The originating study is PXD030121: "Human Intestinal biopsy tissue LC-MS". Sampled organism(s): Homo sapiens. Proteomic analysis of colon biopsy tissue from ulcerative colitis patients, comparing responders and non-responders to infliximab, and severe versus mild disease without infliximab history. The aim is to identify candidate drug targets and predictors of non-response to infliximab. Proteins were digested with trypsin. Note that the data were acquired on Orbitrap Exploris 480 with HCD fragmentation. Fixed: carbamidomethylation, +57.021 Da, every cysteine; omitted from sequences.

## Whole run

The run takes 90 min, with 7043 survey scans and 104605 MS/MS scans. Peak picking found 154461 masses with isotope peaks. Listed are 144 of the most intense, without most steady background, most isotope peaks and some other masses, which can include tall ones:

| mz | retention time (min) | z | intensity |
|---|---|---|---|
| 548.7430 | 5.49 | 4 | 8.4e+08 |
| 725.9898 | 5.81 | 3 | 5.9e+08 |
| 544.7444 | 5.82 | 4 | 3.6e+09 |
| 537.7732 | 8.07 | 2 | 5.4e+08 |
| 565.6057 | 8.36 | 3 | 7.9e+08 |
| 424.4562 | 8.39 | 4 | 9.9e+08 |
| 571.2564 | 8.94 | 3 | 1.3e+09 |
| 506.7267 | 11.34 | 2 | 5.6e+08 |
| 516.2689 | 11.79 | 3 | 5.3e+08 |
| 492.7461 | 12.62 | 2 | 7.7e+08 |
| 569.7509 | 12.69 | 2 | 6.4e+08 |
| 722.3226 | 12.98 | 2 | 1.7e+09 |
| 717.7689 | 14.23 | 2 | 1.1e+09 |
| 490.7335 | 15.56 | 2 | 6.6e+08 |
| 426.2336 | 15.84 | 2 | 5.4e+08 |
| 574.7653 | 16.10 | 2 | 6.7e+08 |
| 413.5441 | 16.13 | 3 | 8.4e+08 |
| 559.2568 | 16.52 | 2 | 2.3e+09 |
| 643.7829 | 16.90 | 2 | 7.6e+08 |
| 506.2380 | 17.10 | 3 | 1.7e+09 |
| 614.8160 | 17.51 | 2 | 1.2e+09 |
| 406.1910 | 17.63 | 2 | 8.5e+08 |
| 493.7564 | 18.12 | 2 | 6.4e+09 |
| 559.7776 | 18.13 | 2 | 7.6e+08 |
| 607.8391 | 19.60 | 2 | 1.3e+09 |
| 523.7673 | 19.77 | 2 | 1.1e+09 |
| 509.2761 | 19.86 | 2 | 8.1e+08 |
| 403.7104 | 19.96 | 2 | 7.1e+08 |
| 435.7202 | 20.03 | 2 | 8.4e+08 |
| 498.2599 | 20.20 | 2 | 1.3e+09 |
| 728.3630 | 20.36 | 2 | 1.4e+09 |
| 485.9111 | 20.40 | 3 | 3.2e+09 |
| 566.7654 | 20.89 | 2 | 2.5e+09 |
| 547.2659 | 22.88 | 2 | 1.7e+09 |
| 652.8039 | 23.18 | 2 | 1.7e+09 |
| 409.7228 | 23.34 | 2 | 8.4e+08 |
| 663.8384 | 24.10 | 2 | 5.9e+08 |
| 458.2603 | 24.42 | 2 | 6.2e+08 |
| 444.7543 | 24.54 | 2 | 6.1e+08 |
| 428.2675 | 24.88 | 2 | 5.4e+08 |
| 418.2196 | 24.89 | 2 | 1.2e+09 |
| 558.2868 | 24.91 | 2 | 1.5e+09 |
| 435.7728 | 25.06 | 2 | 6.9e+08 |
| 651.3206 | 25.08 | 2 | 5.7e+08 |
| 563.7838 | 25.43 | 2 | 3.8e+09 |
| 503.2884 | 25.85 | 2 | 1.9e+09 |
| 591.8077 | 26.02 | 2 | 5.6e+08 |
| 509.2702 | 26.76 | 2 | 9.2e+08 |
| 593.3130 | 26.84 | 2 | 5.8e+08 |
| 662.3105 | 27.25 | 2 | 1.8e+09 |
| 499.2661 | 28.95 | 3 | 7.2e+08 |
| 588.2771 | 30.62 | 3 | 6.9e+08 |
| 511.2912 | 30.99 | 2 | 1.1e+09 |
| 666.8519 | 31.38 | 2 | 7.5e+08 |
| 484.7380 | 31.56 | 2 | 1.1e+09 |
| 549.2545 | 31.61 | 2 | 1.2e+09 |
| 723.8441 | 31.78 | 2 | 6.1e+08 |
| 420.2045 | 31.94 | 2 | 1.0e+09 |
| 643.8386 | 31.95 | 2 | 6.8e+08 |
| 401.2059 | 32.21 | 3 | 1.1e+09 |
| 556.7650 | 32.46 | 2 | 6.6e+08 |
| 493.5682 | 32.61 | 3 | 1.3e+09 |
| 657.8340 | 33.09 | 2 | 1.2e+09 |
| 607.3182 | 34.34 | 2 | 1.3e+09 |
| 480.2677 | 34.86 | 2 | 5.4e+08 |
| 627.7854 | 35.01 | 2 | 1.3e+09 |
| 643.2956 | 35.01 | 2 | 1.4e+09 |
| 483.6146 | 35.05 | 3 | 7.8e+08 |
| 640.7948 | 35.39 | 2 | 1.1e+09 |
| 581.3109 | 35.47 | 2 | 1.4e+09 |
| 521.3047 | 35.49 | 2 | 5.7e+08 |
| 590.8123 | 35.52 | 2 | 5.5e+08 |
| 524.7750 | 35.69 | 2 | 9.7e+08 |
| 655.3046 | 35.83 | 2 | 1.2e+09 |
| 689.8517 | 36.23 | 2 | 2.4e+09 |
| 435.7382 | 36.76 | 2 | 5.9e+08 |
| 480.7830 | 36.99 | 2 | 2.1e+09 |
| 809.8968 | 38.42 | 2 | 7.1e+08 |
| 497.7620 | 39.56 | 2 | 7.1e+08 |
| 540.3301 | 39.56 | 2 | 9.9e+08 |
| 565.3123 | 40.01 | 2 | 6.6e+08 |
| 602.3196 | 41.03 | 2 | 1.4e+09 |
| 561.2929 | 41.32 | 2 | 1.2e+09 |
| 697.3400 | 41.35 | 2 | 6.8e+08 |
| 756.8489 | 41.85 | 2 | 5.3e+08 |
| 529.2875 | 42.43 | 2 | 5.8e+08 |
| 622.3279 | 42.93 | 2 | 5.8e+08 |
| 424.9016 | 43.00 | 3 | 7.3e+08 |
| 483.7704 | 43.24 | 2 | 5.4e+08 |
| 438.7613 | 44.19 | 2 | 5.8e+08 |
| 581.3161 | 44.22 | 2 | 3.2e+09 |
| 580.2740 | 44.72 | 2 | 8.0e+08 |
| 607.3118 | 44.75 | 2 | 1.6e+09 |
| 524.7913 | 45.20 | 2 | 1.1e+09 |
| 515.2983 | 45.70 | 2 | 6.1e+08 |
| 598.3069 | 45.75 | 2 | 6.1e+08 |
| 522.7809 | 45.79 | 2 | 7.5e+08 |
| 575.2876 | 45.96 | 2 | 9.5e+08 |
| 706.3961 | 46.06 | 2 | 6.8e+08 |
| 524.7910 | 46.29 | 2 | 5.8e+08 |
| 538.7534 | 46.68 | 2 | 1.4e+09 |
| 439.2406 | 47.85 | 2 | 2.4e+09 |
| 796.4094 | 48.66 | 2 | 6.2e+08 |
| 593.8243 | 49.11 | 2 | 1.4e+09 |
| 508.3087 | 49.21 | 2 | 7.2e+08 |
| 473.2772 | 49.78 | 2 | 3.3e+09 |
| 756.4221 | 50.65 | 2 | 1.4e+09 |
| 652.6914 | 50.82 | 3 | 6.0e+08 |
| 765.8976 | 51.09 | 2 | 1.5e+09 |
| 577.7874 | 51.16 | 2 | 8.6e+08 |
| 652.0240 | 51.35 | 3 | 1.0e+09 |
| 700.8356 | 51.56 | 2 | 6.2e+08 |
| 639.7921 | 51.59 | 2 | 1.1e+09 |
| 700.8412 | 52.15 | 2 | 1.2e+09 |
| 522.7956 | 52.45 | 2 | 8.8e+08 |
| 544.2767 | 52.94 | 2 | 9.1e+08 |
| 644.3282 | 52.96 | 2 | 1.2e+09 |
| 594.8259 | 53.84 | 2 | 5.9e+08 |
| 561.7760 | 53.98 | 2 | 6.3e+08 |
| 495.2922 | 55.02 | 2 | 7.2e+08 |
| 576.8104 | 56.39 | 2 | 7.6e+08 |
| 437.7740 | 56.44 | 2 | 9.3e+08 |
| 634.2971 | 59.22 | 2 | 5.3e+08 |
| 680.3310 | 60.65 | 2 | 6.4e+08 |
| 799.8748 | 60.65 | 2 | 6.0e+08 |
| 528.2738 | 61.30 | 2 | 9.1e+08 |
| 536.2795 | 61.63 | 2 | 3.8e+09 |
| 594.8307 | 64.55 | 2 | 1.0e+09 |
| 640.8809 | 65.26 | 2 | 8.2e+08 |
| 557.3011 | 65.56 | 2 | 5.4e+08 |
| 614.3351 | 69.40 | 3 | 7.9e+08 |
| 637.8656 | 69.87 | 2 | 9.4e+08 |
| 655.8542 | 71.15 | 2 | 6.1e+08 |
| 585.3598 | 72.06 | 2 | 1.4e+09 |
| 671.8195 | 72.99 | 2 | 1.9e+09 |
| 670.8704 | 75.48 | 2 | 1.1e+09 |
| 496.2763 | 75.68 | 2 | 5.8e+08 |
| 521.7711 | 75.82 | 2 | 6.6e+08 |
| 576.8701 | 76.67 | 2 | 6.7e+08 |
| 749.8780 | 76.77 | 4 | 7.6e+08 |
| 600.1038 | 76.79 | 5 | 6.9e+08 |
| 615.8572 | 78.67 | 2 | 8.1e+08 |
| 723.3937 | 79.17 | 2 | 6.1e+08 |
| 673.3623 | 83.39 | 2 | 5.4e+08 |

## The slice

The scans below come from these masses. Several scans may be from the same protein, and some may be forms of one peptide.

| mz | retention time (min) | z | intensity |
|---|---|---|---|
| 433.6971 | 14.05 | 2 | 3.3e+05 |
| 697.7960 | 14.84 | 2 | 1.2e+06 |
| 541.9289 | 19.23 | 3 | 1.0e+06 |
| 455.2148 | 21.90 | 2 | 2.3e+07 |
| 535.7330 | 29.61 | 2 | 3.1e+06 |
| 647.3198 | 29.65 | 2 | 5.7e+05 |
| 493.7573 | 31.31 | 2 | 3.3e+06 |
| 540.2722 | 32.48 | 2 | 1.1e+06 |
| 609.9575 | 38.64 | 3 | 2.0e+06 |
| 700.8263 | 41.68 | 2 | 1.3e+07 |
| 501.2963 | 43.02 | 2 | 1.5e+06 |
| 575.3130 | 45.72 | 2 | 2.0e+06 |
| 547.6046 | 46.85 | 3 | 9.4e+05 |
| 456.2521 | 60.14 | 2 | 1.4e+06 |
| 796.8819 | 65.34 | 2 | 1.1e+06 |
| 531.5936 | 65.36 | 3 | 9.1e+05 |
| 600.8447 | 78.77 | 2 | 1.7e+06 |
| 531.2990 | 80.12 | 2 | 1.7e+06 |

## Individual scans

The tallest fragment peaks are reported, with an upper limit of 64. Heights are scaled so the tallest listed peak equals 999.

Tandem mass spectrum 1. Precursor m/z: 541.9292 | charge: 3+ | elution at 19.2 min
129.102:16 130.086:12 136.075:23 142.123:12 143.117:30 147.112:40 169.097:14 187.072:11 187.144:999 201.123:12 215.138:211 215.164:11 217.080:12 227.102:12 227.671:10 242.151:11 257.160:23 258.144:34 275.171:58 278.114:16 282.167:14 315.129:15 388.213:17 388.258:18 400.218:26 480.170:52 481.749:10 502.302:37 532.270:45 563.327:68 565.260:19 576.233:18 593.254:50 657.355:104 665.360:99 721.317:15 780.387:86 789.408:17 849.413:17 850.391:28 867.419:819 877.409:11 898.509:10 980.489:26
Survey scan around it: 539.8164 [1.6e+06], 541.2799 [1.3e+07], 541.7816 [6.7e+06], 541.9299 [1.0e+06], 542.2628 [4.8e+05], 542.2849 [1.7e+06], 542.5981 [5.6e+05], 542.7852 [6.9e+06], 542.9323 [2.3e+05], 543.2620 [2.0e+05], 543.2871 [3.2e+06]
Annotated peaks: no assignments
Best hit: none found

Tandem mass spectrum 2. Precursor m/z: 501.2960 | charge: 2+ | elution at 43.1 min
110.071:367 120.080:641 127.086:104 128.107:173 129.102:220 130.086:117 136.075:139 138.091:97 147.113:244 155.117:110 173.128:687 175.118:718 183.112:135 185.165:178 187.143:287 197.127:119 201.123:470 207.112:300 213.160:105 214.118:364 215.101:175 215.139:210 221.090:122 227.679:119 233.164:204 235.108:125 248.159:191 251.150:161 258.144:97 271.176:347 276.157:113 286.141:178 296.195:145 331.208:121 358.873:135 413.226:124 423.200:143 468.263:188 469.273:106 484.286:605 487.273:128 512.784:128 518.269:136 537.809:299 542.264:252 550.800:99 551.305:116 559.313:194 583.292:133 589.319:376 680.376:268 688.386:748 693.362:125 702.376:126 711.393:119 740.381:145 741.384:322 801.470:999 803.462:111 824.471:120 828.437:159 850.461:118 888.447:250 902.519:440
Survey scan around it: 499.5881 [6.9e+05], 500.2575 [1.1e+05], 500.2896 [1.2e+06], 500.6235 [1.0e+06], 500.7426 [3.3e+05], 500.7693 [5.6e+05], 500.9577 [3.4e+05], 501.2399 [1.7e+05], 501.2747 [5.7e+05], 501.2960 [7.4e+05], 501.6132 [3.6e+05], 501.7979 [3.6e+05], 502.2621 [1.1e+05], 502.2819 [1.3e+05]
Annotated peaks: 147.113 is y1 +K | 276.157 is y2 +E | 589.319 is y5 +EAI | 688.386 is y6 +V | 801.470 is y7 +L | 902.519 is y8 +T | 201.123 is b2 +VT | 129.102 is y1-H2O | 130.086 is y1-NH3 | 258.144 is y2-H2O | 183.112 is b2-H2O | 296.195 is b3-H2O | 173.128 is a2
Best hit: VTLVEAIEK (99%)

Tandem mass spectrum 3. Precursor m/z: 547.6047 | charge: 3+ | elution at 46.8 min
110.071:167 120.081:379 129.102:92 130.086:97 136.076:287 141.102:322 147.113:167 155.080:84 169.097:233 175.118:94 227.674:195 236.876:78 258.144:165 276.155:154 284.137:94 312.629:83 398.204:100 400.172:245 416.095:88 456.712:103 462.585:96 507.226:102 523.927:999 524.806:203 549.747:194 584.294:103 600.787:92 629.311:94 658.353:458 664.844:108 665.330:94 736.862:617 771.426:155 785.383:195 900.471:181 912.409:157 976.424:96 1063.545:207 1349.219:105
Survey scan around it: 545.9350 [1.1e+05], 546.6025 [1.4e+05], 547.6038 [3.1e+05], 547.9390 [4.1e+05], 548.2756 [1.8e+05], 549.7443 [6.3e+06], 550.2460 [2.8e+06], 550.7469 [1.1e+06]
Annotated peaks: 147.113 is y1 +K | 276.155 is y2 +E | 658.353 is y5 +PWV | 771.426 is y6 +L | 900.471 is y7 +E | 1063.545 is y8 +Y | 629.311 is y10(2+) +GH | 664.844 is y11(2+) +A | 736.862 is y13(2+) +GS | 785.383 is y14(2+) +P | 523.927 is y14(3+) | 169.097 is b2 +AP | 129.102 is y1-H2O | 130.086 is y1-NH3 | 258.144 is y2-H2O | 141.102 is a2 | 155.080 is int PG | 284.137 is int PW | 507.226 is int PGSAGH | 110.071 is immonium H | 136.076 is immonium Y
Best hit: APGSAGHYELPWVEK (99%)

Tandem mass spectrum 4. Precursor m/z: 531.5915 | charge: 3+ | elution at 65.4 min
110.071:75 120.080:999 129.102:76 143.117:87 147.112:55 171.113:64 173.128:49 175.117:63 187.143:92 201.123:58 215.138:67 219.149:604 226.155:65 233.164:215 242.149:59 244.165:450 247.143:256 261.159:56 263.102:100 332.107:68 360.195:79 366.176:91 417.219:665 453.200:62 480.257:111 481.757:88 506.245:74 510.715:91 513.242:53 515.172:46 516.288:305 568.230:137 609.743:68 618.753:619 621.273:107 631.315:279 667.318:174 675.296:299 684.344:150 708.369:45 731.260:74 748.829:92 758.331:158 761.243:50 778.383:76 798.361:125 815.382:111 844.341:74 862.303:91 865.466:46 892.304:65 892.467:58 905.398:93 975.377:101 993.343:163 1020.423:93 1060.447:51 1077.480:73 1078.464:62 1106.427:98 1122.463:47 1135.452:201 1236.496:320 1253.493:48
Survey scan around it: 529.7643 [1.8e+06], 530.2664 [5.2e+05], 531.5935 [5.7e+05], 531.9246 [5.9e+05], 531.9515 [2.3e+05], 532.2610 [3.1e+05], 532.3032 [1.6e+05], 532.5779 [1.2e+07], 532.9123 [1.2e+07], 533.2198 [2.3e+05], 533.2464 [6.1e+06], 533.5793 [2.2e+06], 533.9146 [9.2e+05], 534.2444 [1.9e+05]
Annotated peaks: 175.117 is y1 +R | 360.195 is y3 +GQ | 417.219 is y4 +G | 516.288 is y5 +V | 631.315 is y6 +D | 778.383 is y7 +F | 366.176 is b3 +DLH | 513.242 is b4 +F | 684.344 is b5 +K[Carbamyl] | 815.382 is b6 +M | 1077.480 is b8 +FD | 667.318 is b5-NH3 | 798.361 is b6-NH3 | 1060.447 is b8-NH3 | 201.123 is a2 | 110.071 is immonium H | 120.080 is immonium F
Best hit: DLHFK[Carbamyl]MFDVGGQR (90%)

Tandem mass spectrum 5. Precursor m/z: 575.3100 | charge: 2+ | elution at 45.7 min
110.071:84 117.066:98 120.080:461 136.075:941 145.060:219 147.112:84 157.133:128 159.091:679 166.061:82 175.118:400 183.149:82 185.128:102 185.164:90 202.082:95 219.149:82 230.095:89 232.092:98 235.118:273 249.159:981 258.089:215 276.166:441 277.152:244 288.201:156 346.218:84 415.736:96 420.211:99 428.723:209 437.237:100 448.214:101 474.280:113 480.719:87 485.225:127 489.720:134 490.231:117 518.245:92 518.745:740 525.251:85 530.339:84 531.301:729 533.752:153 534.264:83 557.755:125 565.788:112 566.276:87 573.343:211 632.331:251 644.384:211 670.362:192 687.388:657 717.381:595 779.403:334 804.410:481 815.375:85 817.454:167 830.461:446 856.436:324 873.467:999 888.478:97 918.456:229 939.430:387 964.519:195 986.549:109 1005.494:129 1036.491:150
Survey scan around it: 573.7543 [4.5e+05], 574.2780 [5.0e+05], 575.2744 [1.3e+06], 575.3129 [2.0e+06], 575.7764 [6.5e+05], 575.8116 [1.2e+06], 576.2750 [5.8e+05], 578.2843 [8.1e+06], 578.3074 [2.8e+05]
Annotated peaks: 175.118 is y1 +R | 346.218 is y2 +K[Carbamyl] | 573.343 is y4 +NI | 687.388 is y5 +N | 873.467 is y6 +W | 437.237 is y6(2+) | 986.549 is y7 +L | 277.152 is b2 +YL | 804.410 is b6 | 670.362 is y5-NH3 | 856.436 is y6-NH3 | 428.723 is y6-NH3(2+) | 249.159 is a2 | 136.075 is immonium Y | 159.091 is immonium W
Best hit: YLWNNIK[Carbamyl]R (90%)

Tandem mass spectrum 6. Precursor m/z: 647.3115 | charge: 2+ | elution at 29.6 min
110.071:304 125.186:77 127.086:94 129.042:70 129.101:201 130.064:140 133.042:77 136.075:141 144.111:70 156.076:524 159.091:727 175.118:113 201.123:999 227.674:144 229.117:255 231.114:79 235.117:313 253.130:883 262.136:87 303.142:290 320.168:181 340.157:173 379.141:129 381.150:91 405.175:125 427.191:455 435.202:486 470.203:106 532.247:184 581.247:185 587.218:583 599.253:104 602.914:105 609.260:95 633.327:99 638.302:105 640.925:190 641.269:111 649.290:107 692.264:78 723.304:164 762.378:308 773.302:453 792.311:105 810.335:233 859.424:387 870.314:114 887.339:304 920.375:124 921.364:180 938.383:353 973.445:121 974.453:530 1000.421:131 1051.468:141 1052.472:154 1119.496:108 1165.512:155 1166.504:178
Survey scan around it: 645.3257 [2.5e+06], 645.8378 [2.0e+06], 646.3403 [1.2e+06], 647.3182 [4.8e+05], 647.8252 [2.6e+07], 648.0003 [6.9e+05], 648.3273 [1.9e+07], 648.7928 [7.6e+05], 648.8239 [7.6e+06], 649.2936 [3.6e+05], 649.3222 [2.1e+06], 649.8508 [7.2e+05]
Annotated peaks: 175.118 is y1 +R | 435.202 is y3 +ME | 649.290 is y5 +VD | 762.378 is y6 +L | 974.453 is y8 +PD | 320.168 is b2 +YR | 532.247 is b4 +PD | 859.424 is b7 +LVD | 1119.496 is b9 +ME | 303.142 is b2-NH3 | 973.445 is b8-NH3 | 638.302 is precursor-H2O(2+) | 136.075 is immonium Y
Best hit: YRPDLVDMER (98%)

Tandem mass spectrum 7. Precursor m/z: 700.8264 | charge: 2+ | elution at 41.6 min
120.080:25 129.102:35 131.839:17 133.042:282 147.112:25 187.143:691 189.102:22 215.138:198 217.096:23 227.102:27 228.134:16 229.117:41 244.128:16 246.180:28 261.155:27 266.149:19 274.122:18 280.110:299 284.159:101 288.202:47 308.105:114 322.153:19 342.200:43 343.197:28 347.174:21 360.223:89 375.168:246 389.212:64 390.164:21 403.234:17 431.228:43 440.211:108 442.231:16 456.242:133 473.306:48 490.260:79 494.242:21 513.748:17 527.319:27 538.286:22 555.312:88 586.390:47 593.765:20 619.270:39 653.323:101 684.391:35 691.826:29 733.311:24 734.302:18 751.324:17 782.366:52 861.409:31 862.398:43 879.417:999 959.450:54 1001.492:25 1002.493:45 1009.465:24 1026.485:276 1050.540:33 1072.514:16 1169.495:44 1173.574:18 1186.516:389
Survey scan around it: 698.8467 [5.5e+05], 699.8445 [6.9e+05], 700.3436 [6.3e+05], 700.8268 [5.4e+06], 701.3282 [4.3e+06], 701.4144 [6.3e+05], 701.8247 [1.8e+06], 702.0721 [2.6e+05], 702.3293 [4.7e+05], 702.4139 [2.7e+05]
Annotated peaks: 147.112 is y1 +K | 261.155 is y2 +N | 389.212 is y4 +GA | 490.260 is y5 +T | 653.323 is y6 +Y | 782.366 is y7 +E | 879.417 is y8 +P | 440.211 is y8(2+) | 1026.485 is y9 +F | 513.748 is y9(2+) | 1186.516 is y10 +C | 593.765 is y10(2+) | 215.138 is b2 +TI | 375.168 is b3 +C | 129.102 is y1-H2O | 244.128 is y2-NH3 | 861.409 is y8-H2O | 862.398 is y8-NH3 | 1009.465 is y9-NH3 | 1169.495 is y10-NH3 | 187.143 is a2 | 347.174 is a3 | 691.826 is precursor-H2O(2+) | 227.102 is int PE | 274.122 is int IC | 280.110 is int CF-CO | 308.105 is int CF | 390.164 is int PEY | 619.270 is int PEYTGA | 120.080 is immonium F | 133.042 is immonium C(cam)
Best hit: TICFPEYTGANK (99%)

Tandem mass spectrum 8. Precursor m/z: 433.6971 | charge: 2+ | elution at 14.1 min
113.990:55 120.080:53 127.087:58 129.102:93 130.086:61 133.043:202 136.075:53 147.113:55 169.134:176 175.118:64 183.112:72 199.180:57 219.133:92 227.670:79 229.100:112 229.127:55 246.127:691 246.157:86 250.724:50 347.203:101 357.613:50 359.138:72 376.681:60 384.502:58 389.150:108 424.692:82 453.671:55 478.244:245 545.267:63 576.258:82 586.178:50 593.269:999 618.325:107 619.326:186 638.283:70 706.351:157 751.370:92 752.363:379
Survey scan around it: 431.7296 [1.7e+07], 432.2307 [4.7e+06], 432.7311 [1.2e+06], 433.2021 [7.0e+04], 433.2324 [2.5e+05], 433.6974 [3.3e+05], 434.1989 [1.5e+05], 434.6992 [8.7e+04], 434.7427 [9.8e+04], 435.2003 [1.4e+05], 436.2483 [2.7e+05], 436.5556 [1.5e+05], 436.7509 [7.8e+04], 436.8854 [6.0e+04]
Annotated peaks: 175.118 is y1 +R | 246.157 is y2 +A | 347.203 is y3 +T | 478.244 is y4 +M | 593.269 is y5 +D | 706.351 is y6 +L | 389.150 is b3 +CLD | 229.127 is y2-NH3 | 133.043 is a1 | 246.127 is a2 | 424.692 is precursor-H2O(2+)
Best hit: CLDMTAR (99%)

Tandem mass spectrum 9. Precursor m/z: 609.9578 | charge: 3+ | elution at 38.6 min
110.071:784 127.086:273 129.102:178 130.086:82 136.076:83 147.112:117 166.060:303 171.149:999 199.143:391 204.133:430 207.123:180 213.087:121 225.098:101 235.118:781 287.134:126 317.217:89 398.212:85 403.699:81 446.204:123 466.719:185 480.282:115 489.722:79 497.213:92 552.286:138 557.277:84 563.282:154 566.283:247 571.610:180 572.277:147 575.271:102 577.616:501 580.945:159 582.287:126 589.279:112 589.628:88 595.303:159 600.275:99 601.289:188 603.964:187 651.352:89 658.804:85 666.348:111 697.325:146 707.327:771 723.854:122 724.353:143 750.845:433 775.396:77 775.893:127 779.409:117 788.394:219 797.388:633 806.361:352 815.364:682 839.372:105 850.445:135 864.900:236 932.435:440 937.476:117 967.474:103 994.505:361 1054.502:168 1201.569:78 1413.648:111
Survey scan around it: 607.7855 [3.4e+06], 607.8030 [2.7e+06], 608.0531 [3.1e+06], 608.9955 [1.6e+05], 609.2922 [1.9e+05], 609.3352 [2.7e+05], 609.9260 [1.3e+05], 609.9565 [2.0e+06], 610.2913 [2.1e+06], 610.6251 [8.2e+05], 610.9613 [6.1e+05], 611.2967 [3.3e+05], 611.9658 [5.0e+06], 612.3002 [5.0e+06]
Annotated peaks: 147.112 is y1 +K | 204.133 is y2 +G | 317.217 is y3 +L | 480.282 is y4 +Y | 595.303 is y5 +D | 724.353 is y6 +E | 839.372 is y7 +D | 967.474 is y8 +K | 1054.502 is y9 +S | 1201.569 is y10 +F | 601.289 is y10(2+) | 658.804 is y11(2+) +D | 1413.648 is y12 +P | 707.327 is y12(2+) | 750.845 is y13(2+) +S | 815.364 is y14(2+) +E | 864.900 is y15(2+) +V | 199.143 is b2 +VV | 129.102 is y1-H2O | 130.086 is y1-NH3 | 806.361 is y14-H2O(2+) | 171.149 is a2 | 213.087 is int PD | 136.076 is immonium Y
Best hit: VVESPDFSKDEDYLGK (99%)

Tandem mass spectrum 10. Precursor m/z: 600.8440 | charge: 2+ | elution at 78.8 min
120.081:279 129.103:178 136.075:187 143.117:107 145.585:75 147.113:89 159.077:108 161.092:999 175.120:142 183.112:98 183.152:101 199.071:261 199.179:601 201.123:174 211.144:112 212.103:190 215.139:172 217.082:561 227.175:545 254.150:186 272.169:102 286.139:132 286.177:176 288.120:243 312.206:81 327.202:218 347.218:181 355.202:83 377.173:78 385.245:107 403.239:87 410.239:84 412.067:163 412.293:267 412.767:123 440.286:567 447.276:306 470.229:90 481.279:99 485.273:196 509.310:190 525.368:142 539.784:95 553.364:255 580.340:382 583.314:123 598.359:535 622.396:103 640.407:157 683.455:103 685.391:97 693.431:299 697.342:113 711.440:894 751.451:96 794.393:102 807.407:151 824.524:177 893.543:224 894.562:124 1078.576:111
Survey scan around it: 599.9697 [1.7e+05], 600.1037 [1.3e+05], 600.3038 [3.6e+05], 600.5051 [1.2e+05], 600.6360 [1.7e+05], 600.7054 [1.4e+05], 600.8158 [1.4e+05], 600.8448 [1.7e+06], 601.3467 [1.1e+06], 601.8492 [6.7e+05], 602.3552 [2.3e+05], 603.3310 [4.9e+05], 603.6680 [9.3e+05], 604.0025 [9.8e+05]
Annotated peaks: 161.092 is y2 +AA | 227.175 is b2 +IL | 440.286 is b5 +GGV | 640.407 is b7 +IS | 711.440 is b8 +A | 824.524 is b9 +I | 622.396 is b7-H2O | 693.431 is b8-H2O | 893.543 is b10-H2O | 199.179 is a2 | 412.293 is a5 | 288.120 is int SEA | 327.202 is int LGGV | 385.245 is int ISAI
Best hit: ILGGVISAISEAA (99%)

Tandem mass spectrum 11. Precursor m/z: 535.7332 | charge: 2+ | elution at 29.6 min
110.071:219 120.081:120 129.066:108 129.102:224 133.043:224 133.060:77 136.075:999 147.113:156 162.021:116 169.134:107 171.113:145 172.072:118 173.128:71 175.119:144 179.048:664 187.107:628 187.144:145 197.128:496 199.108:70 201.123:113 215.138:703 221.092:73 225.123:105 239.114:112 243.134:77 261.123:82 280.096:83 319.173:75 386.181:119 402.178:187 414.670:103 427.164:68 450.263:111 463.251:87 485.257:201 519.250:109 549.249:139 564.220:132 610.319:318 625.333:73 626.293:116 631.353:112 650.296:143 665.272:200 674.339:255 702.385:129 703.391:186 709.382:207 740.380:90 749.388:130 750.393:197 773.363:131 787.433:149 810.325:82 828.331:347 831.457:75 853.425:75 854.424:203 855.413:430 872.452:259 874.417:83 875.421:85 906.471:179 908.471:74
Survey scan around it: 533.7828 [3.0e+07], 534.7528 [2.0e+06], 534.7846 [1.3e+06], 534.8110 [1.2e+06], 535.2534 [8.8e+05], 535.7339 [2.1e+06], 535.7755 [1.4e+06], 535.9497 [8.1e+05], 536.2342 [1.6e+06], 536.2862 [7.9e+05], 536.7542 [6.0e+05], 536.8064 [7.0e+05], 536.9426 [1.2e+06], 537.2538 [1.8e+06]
Annotated peaks: 179.048 is y1 +C | 280.096 is y2 +T | 427.164 is y3 +F | 564.220 is y4 +H | 665.272 is y5 +T | 828.331 is y6 +Y | 414.670 is y6(2+) | 243.134 is b2 +EI | 810.325 is y6-H2O | 225.123 is b2-H2O | 626.293 is b5-H2O | 773.363 is b6-H2O | 874.417 is b7-H2O | 215.138 is a2 | 386.181 is int THF | 402.178 is int YTH | 549.249 is int YTHF | 110.071 is immonium H | 120.081 is immonium F | 133.043 is immonium C(cam) | 136.075 is immonium Y | 875.421 is b7-H2O 13C
Best hit: EIYTHFTC (99%)

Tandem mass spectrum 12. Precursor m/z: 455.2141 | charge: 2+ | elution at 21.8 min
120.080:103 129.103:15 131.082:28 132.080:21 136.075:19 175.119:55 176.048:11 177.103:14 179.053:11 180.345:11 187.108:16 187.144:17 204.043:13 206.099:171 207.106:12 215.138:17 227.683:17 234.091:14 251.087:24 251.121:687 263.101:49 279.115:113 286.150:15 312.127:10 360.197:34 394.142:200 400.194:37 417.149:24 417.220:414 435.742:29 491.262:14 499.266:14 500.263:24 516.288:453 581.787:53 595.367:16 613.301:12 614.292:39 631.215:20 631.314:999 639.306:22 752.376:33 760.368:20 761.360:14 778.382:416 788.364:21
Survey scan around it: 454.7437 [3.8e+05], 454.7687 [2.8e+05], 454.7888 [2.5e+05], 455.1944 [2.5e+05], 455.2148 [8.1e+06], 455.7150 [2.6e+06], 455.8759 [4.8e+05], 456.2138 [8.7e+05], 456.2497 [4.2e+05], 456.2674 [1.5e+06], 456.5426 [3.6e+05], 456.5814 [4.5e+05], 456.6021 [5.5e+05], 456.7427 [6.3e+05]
Compared with scan 4, the neutral mass is about 683.34 Da lighter. Shared peaks include that scan's y1, y3, y4, y5, y6 and y7. Moved by the same mass: that scan's b8 to 394.142 (b3 here).
Annotated peaks: 175.119 is y1 +R | 360.197 is y3 +GQ | 417.220 is y4 +G | 516.288 is y5 +V | 631.314 is y6 +D | 778.382 is y7 +F | 279.115 is b2 +MF | 394.142 is b3 +D | 286.150 is y2-NH3 | 400.194 is y4-NH3 | 499.266 is y5-NH3 | 613.301 is y6-H2O | 614.292 is y6-NH3 | 760.368 is y7-H2O | 761.360 is y7-NH3 | 251.121 is a2 | 263.101 is int FD | 120.080 is immonium F
Best hit: MFDVGGQR (99%)

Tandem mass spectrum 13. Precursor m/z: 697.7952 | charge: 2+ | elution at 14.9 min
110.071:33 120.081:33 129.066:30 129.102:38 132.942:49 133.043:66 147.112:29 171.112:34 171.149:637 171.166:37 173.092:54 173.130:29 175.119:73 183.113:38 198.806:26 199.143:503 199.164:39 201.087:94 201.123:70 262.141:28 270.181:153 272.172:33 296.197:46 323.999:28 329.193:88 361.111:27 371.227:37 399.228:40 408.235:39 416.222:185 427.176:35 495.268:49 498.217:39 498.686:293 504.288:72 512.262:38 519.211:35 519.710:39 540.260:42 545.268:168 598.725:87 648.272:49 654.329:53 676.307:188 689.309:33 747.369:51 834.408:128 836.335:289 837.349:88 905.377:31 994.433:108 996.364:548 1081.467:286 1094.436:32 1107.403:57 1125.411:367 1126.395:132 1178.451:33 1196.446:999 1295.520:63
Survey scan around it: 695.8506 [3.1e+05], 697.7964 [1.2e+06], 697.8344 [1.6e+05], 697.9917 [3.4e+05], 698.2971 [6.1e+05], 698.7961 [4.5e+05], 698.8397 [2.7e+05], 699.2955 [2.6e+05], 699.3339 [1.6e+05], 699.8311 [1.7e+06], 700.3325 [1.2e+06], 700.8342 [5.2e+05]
Annotated peaks: 175.119 is y1 +R | 272.172 is y2 +P | 329.193 is y3 +G | 416.222 is y4 +S | 545.268 is y5 +E | 676.307 is y6 +M | 836.335 is y7 +C | 996.364 is y8 +C | 498.686 is y8(2+) | 1125.411 is y9 +E | 1196.446 is y10 +A | 598.725 is y10(2+) | 1295.520 is y11 +V | 648.272 is y11(2+) | 199.143 is b2 +VV | 270.181 is b3 +A | 399.228 is b4 +E | 1107.403 is y9-H2O | 1178.451 is y10-H2O | 171.149 is a2 | 371.227 is a4 | 171.112 is int VA | 173.092 is int AE-CO | 201.087 is int AE | 133.043 is immonium C(cam)
Best hit: VVAECCMESGPR (99%)

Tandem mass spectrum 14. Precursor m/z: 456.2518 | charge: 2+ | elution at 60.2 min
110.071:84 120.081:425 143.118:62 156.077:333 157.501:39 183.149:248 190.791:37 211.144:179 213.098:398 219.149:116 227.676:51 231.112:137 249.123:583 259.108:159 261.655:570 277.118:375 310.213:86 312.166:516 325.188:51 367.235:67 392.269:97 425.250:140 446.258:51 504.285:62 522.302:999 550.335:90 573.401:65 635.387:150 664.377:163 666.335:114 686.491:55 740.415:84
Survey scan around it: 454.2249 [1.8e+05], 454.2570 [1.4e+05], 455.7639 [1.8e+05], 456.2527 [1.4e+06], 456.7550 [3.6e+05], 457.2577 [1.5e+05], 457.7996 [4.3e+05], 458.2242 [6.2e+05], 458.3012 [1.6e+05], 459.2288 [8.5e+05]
Annotated peaks: 156.077 is y1 +H | 213.098 is y2 +G | 312.166 is y3 +V | 425.250 is y4 +I | 522.302 is y5 +P | 261.655 is y5(2+) | 635.387 is y6 +L | 277.118 is b2 +EF | 259.108 is b2-H2O | 249.123 is a2 | 183.149 is int LP-CO | 211.144 is int LP | 310.213 is int PIV | 367.235 is int PIVG | 110.071 is immonium H | 120.081 is immonium F
Best hit: EFLPIVGH (99%)

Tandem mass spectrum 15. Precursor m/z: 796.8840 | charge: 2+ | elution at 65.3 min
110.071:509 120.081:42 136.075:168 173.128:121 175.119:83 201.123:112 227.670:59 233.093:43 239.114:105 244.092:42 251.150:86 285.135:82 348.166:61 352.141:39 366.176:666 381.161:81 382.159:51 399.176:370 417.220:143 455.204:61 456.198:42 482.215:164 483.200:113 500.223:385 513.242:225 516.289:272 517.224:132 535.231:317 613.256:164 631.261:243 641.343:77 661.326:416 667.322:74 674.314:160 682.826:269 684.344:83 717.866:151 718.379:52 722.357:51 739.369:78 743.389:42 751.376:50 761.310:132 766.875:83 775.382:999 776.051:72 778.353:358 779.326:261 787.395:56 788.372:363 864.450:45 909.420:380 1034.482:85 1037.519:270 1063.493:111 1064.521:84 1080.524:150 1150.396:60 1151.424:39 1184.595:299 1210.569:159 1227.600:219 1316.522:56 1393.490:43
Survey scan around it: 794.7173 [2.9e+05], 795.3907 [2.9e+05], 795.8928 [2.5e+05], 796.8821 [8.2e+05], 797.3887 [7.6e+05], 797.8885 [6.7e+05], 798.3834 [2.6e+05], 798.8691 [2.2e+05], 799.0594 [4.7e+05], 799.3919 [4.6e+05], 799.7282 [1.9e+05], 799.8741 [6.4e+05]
The same neutral mass as scan 4, at another charge and at about the same time. Shared peaks include scan 4's b3, b4, b5, y1, y4 and y5.
Annotated peaks: 175.119 is y1 +R | 417.220 is y4 +GGQ | 516.289 is y5 +V | 909.420 is y8 +MFD | 1080.524 is y9 +K[Carbamyl] | 1227.600 is y10 +F | 682.826 is y11(2+) +H | 739.369 is y12(2+) +L | 366.176 is b3 +DLH | 513.242 is b4 +F | 684.344 is b5 +K[Carbamyl] | 1063.493 is y9-NH3 | 1210.569 is y10-NH3 | 674.314 is y11-NH3(2+) | 348.166 is b3-H2O | 667.322 is b5-NH3 | 201.123 is a2 | 788.372 is precursor-NH3(2+) | 110.071 is immonium H | 120.081 is immonium F
Best hit: DLHFK[Carbamyl]MFDVGGQR (90%)

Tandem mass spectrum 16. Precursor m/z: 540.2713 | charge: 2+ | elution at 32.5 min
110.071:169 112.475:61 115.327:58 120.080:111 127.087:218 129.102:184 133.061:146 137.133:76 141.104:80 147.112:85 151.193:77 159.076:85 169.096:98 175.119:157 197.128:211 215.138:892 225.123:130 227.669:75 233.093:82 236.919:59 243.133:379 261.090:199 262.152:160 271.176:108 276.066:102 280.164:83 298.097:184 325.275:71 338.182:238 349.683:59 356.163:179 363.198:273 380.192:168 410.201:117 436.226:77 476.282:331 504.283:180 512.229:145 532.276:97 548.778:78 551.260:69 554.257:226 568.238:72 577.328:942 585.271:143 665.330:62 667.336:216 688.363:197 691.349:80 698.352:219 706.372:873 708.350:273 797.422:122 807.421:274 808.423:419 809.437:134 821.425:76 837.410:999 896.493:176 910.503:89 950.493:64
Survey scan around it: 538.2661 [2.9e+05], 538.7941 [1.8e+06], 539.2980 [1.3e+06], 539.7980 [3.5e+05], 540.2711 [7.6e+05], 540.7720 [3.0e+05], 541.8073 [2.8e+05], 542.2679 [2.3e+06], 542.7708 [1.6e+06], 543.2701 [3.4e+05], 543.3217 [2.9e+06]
Annotated peaks: 175.119 is y1 +R | 262.152 is y2 +S | 363.198 is y3 +T | 476.282 is y4 +L | 577.328 is y5 +T | 706.372 is y6 +E | 837.410 is y7 +M | 950.493 is y8 +L | 243.133 is b2 +EL | 280.164 is y5-H2O(2+) | 688.363 is y6-H2O | 410.201 is y7-H2O(2+) | 225.123 is b2-H2O | 356.163 is b3-H2O | 215.138 is a2 | 233.093 is int ME-CO | 261.090 is int ME
Best hit: ELMETLTSR (99%)

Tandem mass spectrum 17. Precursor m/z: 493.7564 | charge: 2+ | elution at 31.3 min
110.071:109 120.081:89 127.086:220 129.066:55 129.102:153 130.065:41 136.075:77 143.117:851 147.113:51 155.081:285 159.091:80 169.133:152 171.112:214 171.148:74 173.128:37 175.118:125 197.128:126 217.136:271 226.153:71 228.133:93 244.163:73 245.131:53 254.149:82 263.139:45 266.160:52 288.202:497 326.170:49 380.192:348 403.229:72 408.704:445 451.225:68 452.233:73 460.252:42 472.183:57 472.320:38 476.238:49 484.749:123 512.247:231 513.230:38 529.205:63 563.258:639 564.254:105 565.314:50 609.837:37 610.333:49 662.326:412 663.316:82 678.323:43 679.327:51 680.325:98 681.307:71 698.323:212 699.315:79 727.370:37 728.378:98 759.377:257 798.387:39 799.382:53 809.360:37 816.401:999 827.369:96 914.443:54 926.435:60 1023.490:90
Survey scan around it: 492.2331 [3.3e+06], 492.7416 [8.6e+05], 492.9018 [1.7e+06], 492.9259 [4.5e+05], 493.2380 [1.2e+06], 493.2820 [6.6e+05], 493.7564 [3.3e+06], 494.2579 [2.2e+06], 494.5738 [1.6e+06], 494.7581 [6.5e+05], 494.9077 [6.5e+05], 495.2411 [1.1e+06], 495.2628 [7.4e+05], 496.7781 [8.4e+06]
Annotated peaks: 175.118 is y1 +R | 288.202 is y2 +L | 403.229 is y3 +D | 563.258 is y4 +C | 662.326 is y5 +V | 759.377 is y6 +P | 380.192 is y6(2+) | 816.401 is y7 +G | 408.704 is y7(2+) | 171.112 is b2 +GI | 228.133 is b3 +G | 699.315 is b7 | 798.387 is y7-H2O | 143.117 is a2 | 484.749 is precursor-H2O(2+) | 127.086 is int GP-CO | 155.081 is int GP | 169.133 is int PV-CO | 197.128 is int PV | 254.149 is int GPV | 472.183 is int PVCD
Best hit: GIGPVCDLR (99%)

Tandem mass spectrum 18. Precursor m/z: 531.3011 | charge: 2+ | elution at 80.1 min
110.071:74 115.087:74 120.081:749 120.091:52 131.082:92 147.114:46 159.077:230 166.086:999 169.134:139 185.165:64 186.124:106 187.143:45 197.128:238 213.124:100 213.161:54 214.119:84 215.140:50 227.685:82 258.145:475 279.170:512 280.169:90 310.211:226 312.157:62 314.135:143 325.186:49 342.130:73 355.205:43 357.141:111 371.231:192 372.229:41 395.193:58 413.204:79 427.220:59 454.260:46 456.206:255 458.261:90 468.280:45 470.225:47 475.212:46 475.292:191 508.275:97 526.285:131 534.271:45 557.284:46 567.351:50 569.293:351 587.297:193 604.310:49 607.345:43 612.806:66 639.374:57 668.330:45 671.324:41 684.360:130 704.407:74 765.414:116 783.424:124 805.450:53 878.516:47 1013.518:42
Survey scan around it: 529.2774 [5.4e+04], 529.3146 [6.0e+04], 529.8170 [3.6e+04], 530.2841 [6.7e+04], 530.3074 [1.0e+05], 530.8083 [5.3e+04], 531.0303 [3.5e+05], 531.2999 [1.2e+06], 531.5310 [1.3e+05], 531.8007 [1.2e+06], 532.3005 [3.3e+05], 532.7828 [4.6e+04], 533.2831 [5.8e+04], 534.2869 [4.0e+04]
Annotated peaks: 166.086 is y1 +F | 279.170 is y2 +L | 475.292 is y4 +PV | 159.077 is b2 +SA | 258.145 is b3 +V | 371.231 is b4 +L | 458.261 is b5 +S | 587.297 is b6 +E | 684.360 is b7 +P | 783.424 is b8 +V | 569.293 is b6-H2O | 765.414 is b8-H2O | 131.082 is a2 | 169.134 is int PV-CO | 185.165 is int VL-CO | 197.128 is int PV | 213.161 is int VL | 310.211 is int PVL | 314.135 is int SEP | 413.204 is int SEPV | 427.220 is int LSEP | 120.081 is immonium F
Best hit: SAVLSEPVLF (90%)

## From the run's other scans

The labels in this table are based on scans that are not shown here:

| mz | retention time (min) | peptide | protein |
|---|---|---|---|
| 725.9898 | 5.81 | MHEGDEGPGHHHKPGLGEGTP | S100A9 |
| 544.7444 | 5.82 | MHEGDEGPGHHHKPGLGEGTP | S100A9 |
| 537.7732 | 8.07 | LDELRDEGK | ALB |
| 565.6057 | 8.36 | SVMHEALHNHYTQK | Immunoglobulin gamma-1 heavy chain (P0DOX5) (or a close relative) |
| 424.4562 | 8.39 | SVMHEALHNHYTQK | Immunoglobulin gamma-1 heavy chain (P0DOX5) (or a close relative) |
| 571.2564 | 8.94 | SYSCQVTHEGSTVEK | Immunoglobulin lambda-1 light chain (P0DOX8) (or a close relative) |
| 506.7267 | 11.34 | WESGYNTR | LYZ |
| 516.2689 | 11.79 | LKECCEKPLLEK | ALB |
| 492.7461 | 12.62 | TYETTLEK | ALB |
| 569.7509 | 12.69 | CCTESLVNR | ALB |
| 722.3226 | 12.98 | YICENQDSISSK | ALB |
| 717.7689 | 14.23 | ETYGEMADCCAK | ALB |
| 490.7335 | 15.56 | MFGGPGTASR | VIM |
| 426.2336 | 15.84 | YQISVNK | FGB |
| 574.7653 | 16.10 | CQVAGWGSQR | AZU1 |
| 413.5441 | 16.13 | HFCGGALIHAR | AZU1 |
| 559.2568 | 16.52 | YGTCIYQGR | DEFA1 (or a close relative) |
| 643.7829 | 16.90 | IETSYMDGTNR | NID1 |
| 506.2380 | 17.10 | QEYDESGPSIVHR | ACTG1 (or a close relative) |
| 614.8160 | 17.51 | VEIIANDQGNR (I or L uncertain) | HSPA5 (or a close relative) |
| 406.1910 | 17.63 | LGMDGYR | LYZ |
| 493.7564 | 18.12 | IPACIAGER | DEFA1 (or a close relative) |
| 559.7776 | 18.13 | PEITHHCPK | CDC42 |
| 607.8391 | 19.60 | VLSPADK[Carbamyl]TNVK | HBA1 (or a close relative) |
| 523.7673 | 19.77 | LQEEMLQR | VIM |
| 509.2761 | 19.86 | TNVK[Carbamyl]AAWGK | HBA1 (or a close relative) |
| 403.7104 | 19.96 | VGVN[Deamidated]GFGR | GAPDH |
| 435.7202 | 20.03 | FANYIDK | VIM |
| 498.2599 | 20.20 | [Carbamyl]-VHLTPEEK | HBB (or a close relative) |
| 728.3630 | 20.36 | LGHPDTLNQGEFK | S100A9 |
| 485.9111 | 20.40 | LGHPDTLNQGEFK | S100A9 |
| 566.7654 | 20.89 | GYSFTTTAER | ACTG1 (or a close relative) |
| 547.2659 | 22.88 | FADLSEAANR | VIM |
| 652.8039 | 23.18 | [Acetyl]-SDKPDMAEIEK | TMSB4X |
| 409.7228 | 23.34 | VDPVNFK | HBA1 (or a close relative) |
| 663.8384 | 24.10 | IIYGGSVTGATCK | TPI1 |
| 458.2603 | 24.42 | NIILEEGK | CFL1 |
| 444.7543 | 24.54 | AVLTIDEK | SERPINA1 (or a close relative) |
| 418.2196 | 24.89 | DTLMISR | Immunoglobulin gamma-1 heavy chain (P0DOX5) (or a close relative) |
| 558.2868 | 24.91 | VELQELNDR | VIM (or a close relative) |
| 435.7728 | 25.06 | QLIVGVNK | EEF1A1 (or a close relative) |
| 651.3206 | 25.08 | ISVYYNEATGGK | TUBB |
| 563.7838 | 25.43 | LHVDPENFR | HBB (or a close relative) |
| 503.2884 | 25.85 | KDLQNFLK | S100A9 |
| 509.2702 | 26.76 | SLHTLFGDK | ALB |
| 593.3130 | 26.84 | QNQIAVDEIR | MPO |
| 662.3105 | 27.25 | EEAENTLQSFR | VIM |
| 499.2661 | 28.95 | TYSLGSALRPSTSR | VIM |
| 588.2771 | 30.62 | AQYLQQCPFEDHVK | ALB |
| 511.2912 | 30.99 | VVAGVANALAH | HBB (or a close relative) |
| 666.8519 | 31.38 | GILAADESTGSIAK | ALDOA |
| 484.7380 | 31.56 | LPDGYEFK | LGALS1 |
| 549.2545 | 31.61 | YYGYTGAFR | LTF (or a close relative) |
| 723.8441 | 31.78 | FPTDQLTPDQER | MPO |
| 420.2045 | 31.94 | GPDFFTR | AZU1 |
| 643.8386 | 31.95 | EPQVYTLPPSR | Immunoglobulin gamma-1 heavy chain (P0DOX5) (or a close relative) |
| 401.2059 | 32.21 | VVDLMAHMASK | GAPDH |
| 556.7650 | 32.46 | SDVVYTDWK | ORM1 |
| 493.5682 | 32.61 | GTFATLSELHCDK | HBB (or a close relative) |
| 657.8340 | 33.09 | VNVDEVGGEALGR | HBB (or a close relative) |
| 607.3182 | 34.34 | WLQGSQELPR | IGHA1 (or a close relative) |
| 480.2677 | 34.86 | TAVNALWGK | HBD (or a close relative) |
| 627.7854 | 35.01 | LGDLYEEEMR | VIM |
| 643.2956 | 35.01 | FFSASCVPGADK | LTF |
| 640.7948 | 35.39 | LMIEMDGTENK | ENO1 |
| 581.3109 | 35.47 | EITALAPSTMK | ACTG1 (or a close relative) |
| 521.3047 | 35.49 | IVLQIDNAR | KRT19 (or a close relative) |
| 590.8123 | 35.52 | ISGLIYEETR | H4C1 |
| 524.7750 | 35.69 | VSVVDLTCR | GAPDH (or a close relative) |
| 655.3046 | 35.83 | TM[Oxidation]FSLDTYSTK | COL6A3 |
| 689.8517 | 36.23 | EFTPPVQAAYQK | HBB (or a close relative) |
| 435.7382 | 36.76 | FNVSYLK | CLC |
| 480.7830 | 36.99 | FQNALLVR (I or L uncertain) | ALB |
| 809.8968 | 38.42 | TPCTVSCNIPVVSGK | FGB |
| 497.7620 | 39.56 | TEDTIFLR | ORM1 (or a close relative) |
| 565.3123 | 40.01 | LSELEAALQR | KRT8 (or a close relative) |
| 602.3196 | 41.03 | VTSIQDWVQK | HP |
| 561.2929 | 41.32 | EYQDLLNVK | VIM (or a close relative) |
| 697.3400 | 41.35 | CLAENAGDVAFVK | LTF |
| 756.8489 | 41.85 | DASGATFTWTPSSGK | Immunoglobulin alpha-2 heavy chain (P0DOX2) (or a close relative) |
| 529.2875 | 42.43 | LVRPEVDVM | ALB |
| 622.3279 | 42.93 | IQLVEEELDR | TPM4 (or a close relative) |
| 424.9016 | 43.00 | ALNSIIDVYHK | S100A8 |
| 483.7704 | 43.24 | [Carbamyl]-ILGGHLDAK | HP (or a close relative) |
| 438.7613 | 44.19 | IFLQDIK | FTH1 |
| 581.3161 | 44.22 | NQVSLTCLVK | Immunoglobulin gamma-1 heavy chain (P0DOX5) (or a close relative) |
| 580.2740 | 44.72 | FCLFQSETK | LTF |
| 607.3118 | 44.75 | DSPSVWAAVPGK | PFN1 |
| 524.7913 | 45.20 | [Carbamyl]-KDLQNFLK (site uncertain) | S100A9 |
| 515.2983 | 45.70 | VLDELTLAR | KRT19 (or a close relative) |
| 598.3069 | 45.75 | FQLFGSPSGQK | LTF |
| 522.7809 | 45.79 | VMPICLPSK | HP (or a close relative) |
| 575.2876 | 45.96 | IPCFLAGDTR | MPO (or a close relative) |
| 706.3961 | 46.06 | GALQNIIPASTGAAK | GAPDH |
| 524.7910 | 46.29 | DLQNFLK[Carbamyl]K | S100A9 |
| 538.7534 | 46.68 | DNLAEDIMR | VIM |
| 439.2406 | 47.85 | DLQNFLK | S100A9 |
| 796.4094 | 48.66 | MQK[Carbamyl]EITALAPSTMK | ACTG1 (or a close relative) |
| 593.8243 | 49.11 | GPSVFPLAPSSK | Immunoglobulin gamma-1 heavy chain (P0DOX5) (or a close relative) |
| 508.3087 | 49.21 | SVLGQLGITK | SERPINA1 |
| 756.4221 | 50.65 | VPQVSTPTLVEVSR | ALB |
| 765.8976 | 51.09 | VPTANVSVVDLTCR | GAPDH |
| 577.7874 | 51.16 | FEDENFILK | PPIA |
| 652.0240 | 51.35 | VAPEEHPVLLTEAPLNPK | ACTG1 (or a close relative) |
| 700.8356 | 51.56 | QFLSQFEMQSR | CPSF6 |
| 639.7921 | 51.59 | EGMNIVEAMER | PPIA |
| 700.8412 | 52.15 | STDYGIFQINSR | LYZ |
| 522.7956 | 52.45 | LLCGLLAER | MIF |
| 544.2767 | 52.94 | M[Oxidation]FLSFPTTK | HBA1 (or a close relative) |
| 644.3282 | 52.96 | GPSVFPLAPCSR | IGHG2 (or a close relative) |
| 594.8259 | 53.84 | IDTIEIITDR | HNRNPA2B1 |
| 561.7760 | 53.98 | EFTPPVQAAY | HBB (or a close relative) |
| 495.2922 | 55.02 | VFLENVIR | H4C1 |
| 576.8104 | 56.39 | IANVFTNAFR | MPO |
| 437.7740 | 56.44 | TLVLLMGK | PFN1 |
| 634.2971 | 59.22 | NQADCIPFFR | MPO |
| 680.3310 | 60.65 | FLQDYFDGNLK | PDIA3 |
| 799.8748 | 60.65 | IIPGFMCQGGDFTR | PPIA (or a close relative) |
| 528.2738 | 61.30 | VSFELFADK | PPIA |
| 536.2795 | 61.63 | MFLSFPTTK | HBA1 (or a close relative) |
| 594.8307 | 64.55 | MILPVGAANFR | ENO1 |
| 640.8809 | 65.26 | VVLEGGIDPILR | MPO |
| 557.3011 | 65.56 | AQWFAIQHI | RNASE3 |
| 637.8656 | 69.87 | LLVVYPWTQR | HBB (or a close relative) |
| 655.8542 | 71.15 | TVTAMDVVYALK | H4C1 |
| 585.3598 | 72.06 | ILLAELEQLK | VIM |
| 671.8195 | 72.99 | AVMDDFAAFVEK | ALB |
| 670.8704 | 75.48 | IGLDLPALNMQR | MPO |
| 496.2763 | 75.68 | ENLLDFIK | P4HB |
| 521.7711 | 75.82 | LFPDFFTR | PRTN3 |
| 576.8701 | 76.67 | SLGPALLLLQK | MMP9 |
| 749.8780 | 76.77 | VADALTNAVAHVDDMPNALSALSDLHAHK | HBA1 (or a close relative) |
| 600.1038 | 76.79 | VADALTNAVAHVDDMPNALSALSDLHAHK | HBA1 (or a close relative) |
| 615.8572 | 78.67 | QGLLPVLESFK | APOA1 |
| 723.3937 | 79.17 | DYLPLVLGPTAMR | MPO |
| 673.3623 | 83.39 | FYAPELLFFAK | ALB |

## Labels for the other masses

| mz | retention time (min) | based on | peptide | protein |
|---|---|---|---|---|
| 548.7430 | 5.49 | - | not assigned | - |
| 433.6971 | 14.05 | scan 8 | CLDMTAR | FAHD1 |
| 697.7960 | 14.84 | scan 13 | VVAECCMESGPR | SERPINB9 |
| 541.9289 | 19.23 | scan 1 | not assigned | - |
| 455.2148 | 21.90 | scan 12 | MFDVGGQR | GNAI2 (or a close relative) |
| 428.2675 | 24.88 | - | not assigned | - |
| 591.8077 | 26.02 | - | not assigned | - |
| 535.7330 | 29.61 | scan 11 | EIYTHFTC | GNAI2 (or a close relative) |
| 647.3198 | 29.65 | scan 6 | YRPDLVDMER | MACF1 |
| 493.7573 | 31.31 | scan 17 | GIGPVCDLR | SEC23IP |
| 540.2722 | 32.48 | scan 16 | ELMETLTSR | MACF1 |
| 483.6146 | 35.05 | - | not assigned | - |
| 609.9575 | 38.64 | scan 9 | VVESPDFSKDEDYLGK | SEC23IP |
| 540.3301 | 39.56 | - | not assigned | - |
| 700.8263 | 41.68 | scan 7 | TICFPEYTGANK | GNAI2 |
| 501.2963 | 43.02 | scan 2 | VTLVEAIEK | MACF1 |
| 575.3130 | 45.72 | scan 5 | YLWNNIK[Carbamyl]R | CAPNS1 |
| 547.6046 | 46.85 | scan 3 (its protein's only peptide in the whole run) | APGSAGHYELPWVEK | RFC2 (rests on one peptide) |
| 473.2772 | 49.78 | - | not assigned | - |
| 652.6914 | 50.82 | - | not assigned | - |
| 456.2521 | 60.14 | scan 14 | EFLPIVGH | HYI |
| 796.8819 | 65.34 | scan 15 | DLHFK[Carbamyl]MFDVGGQR | GNAI2 (or a close relative) |
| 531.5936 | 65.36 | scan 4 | DLHFK[Carbamyl]MFDVGGQR | GNAI2 (or a close relative) |
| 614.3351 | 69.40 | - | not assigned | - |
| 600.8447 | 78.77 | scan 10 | ILGGVISAISEAA | CAPNS1 |
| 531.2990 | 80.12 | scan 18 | SAVLSEPVLF | FAHD1 |

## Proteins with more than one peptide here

- Scans 2, 6 and 16: 3 peptides of Microtubule-actin cross-linking factor 1, isoforms 1/2/3/4/5 (MACF1, Q9UPN3). These scans cover residues 236-245, 1992-2000 and 2745-2753 of its 7388 residues.
- Scans 4, 7, 11, 12 and 15: 4 peptides of Guanine nucleotide-binding protein G(i) subunit alpha-2 (GNAI2, P04899). These scans cover residues 194-206, 285-296 and 319-326 of its 355 residues. 3 of the peptides could also come from a close relative.
- Scans 5 and 10: 2 peptides of Calpain small subunit 1 (CAPNS1, P04632). These scans cover residues 61-73 and 166-173 of its 268 residues.
- Scans 8 and 18: 2 peptides of Oxaloacetate tautomerase FAHD1, mitochondrial (FAHD1, Q6P587). These scans cover residues 33-42 and 97-103 of its 221 residues.
- Scans 9 and 17: 2 peptides of SEC23-interacting protein (SEC23IP, Q9Y6Y8). These scans cover residues 452-460 and 923-938 of its 1000 residues.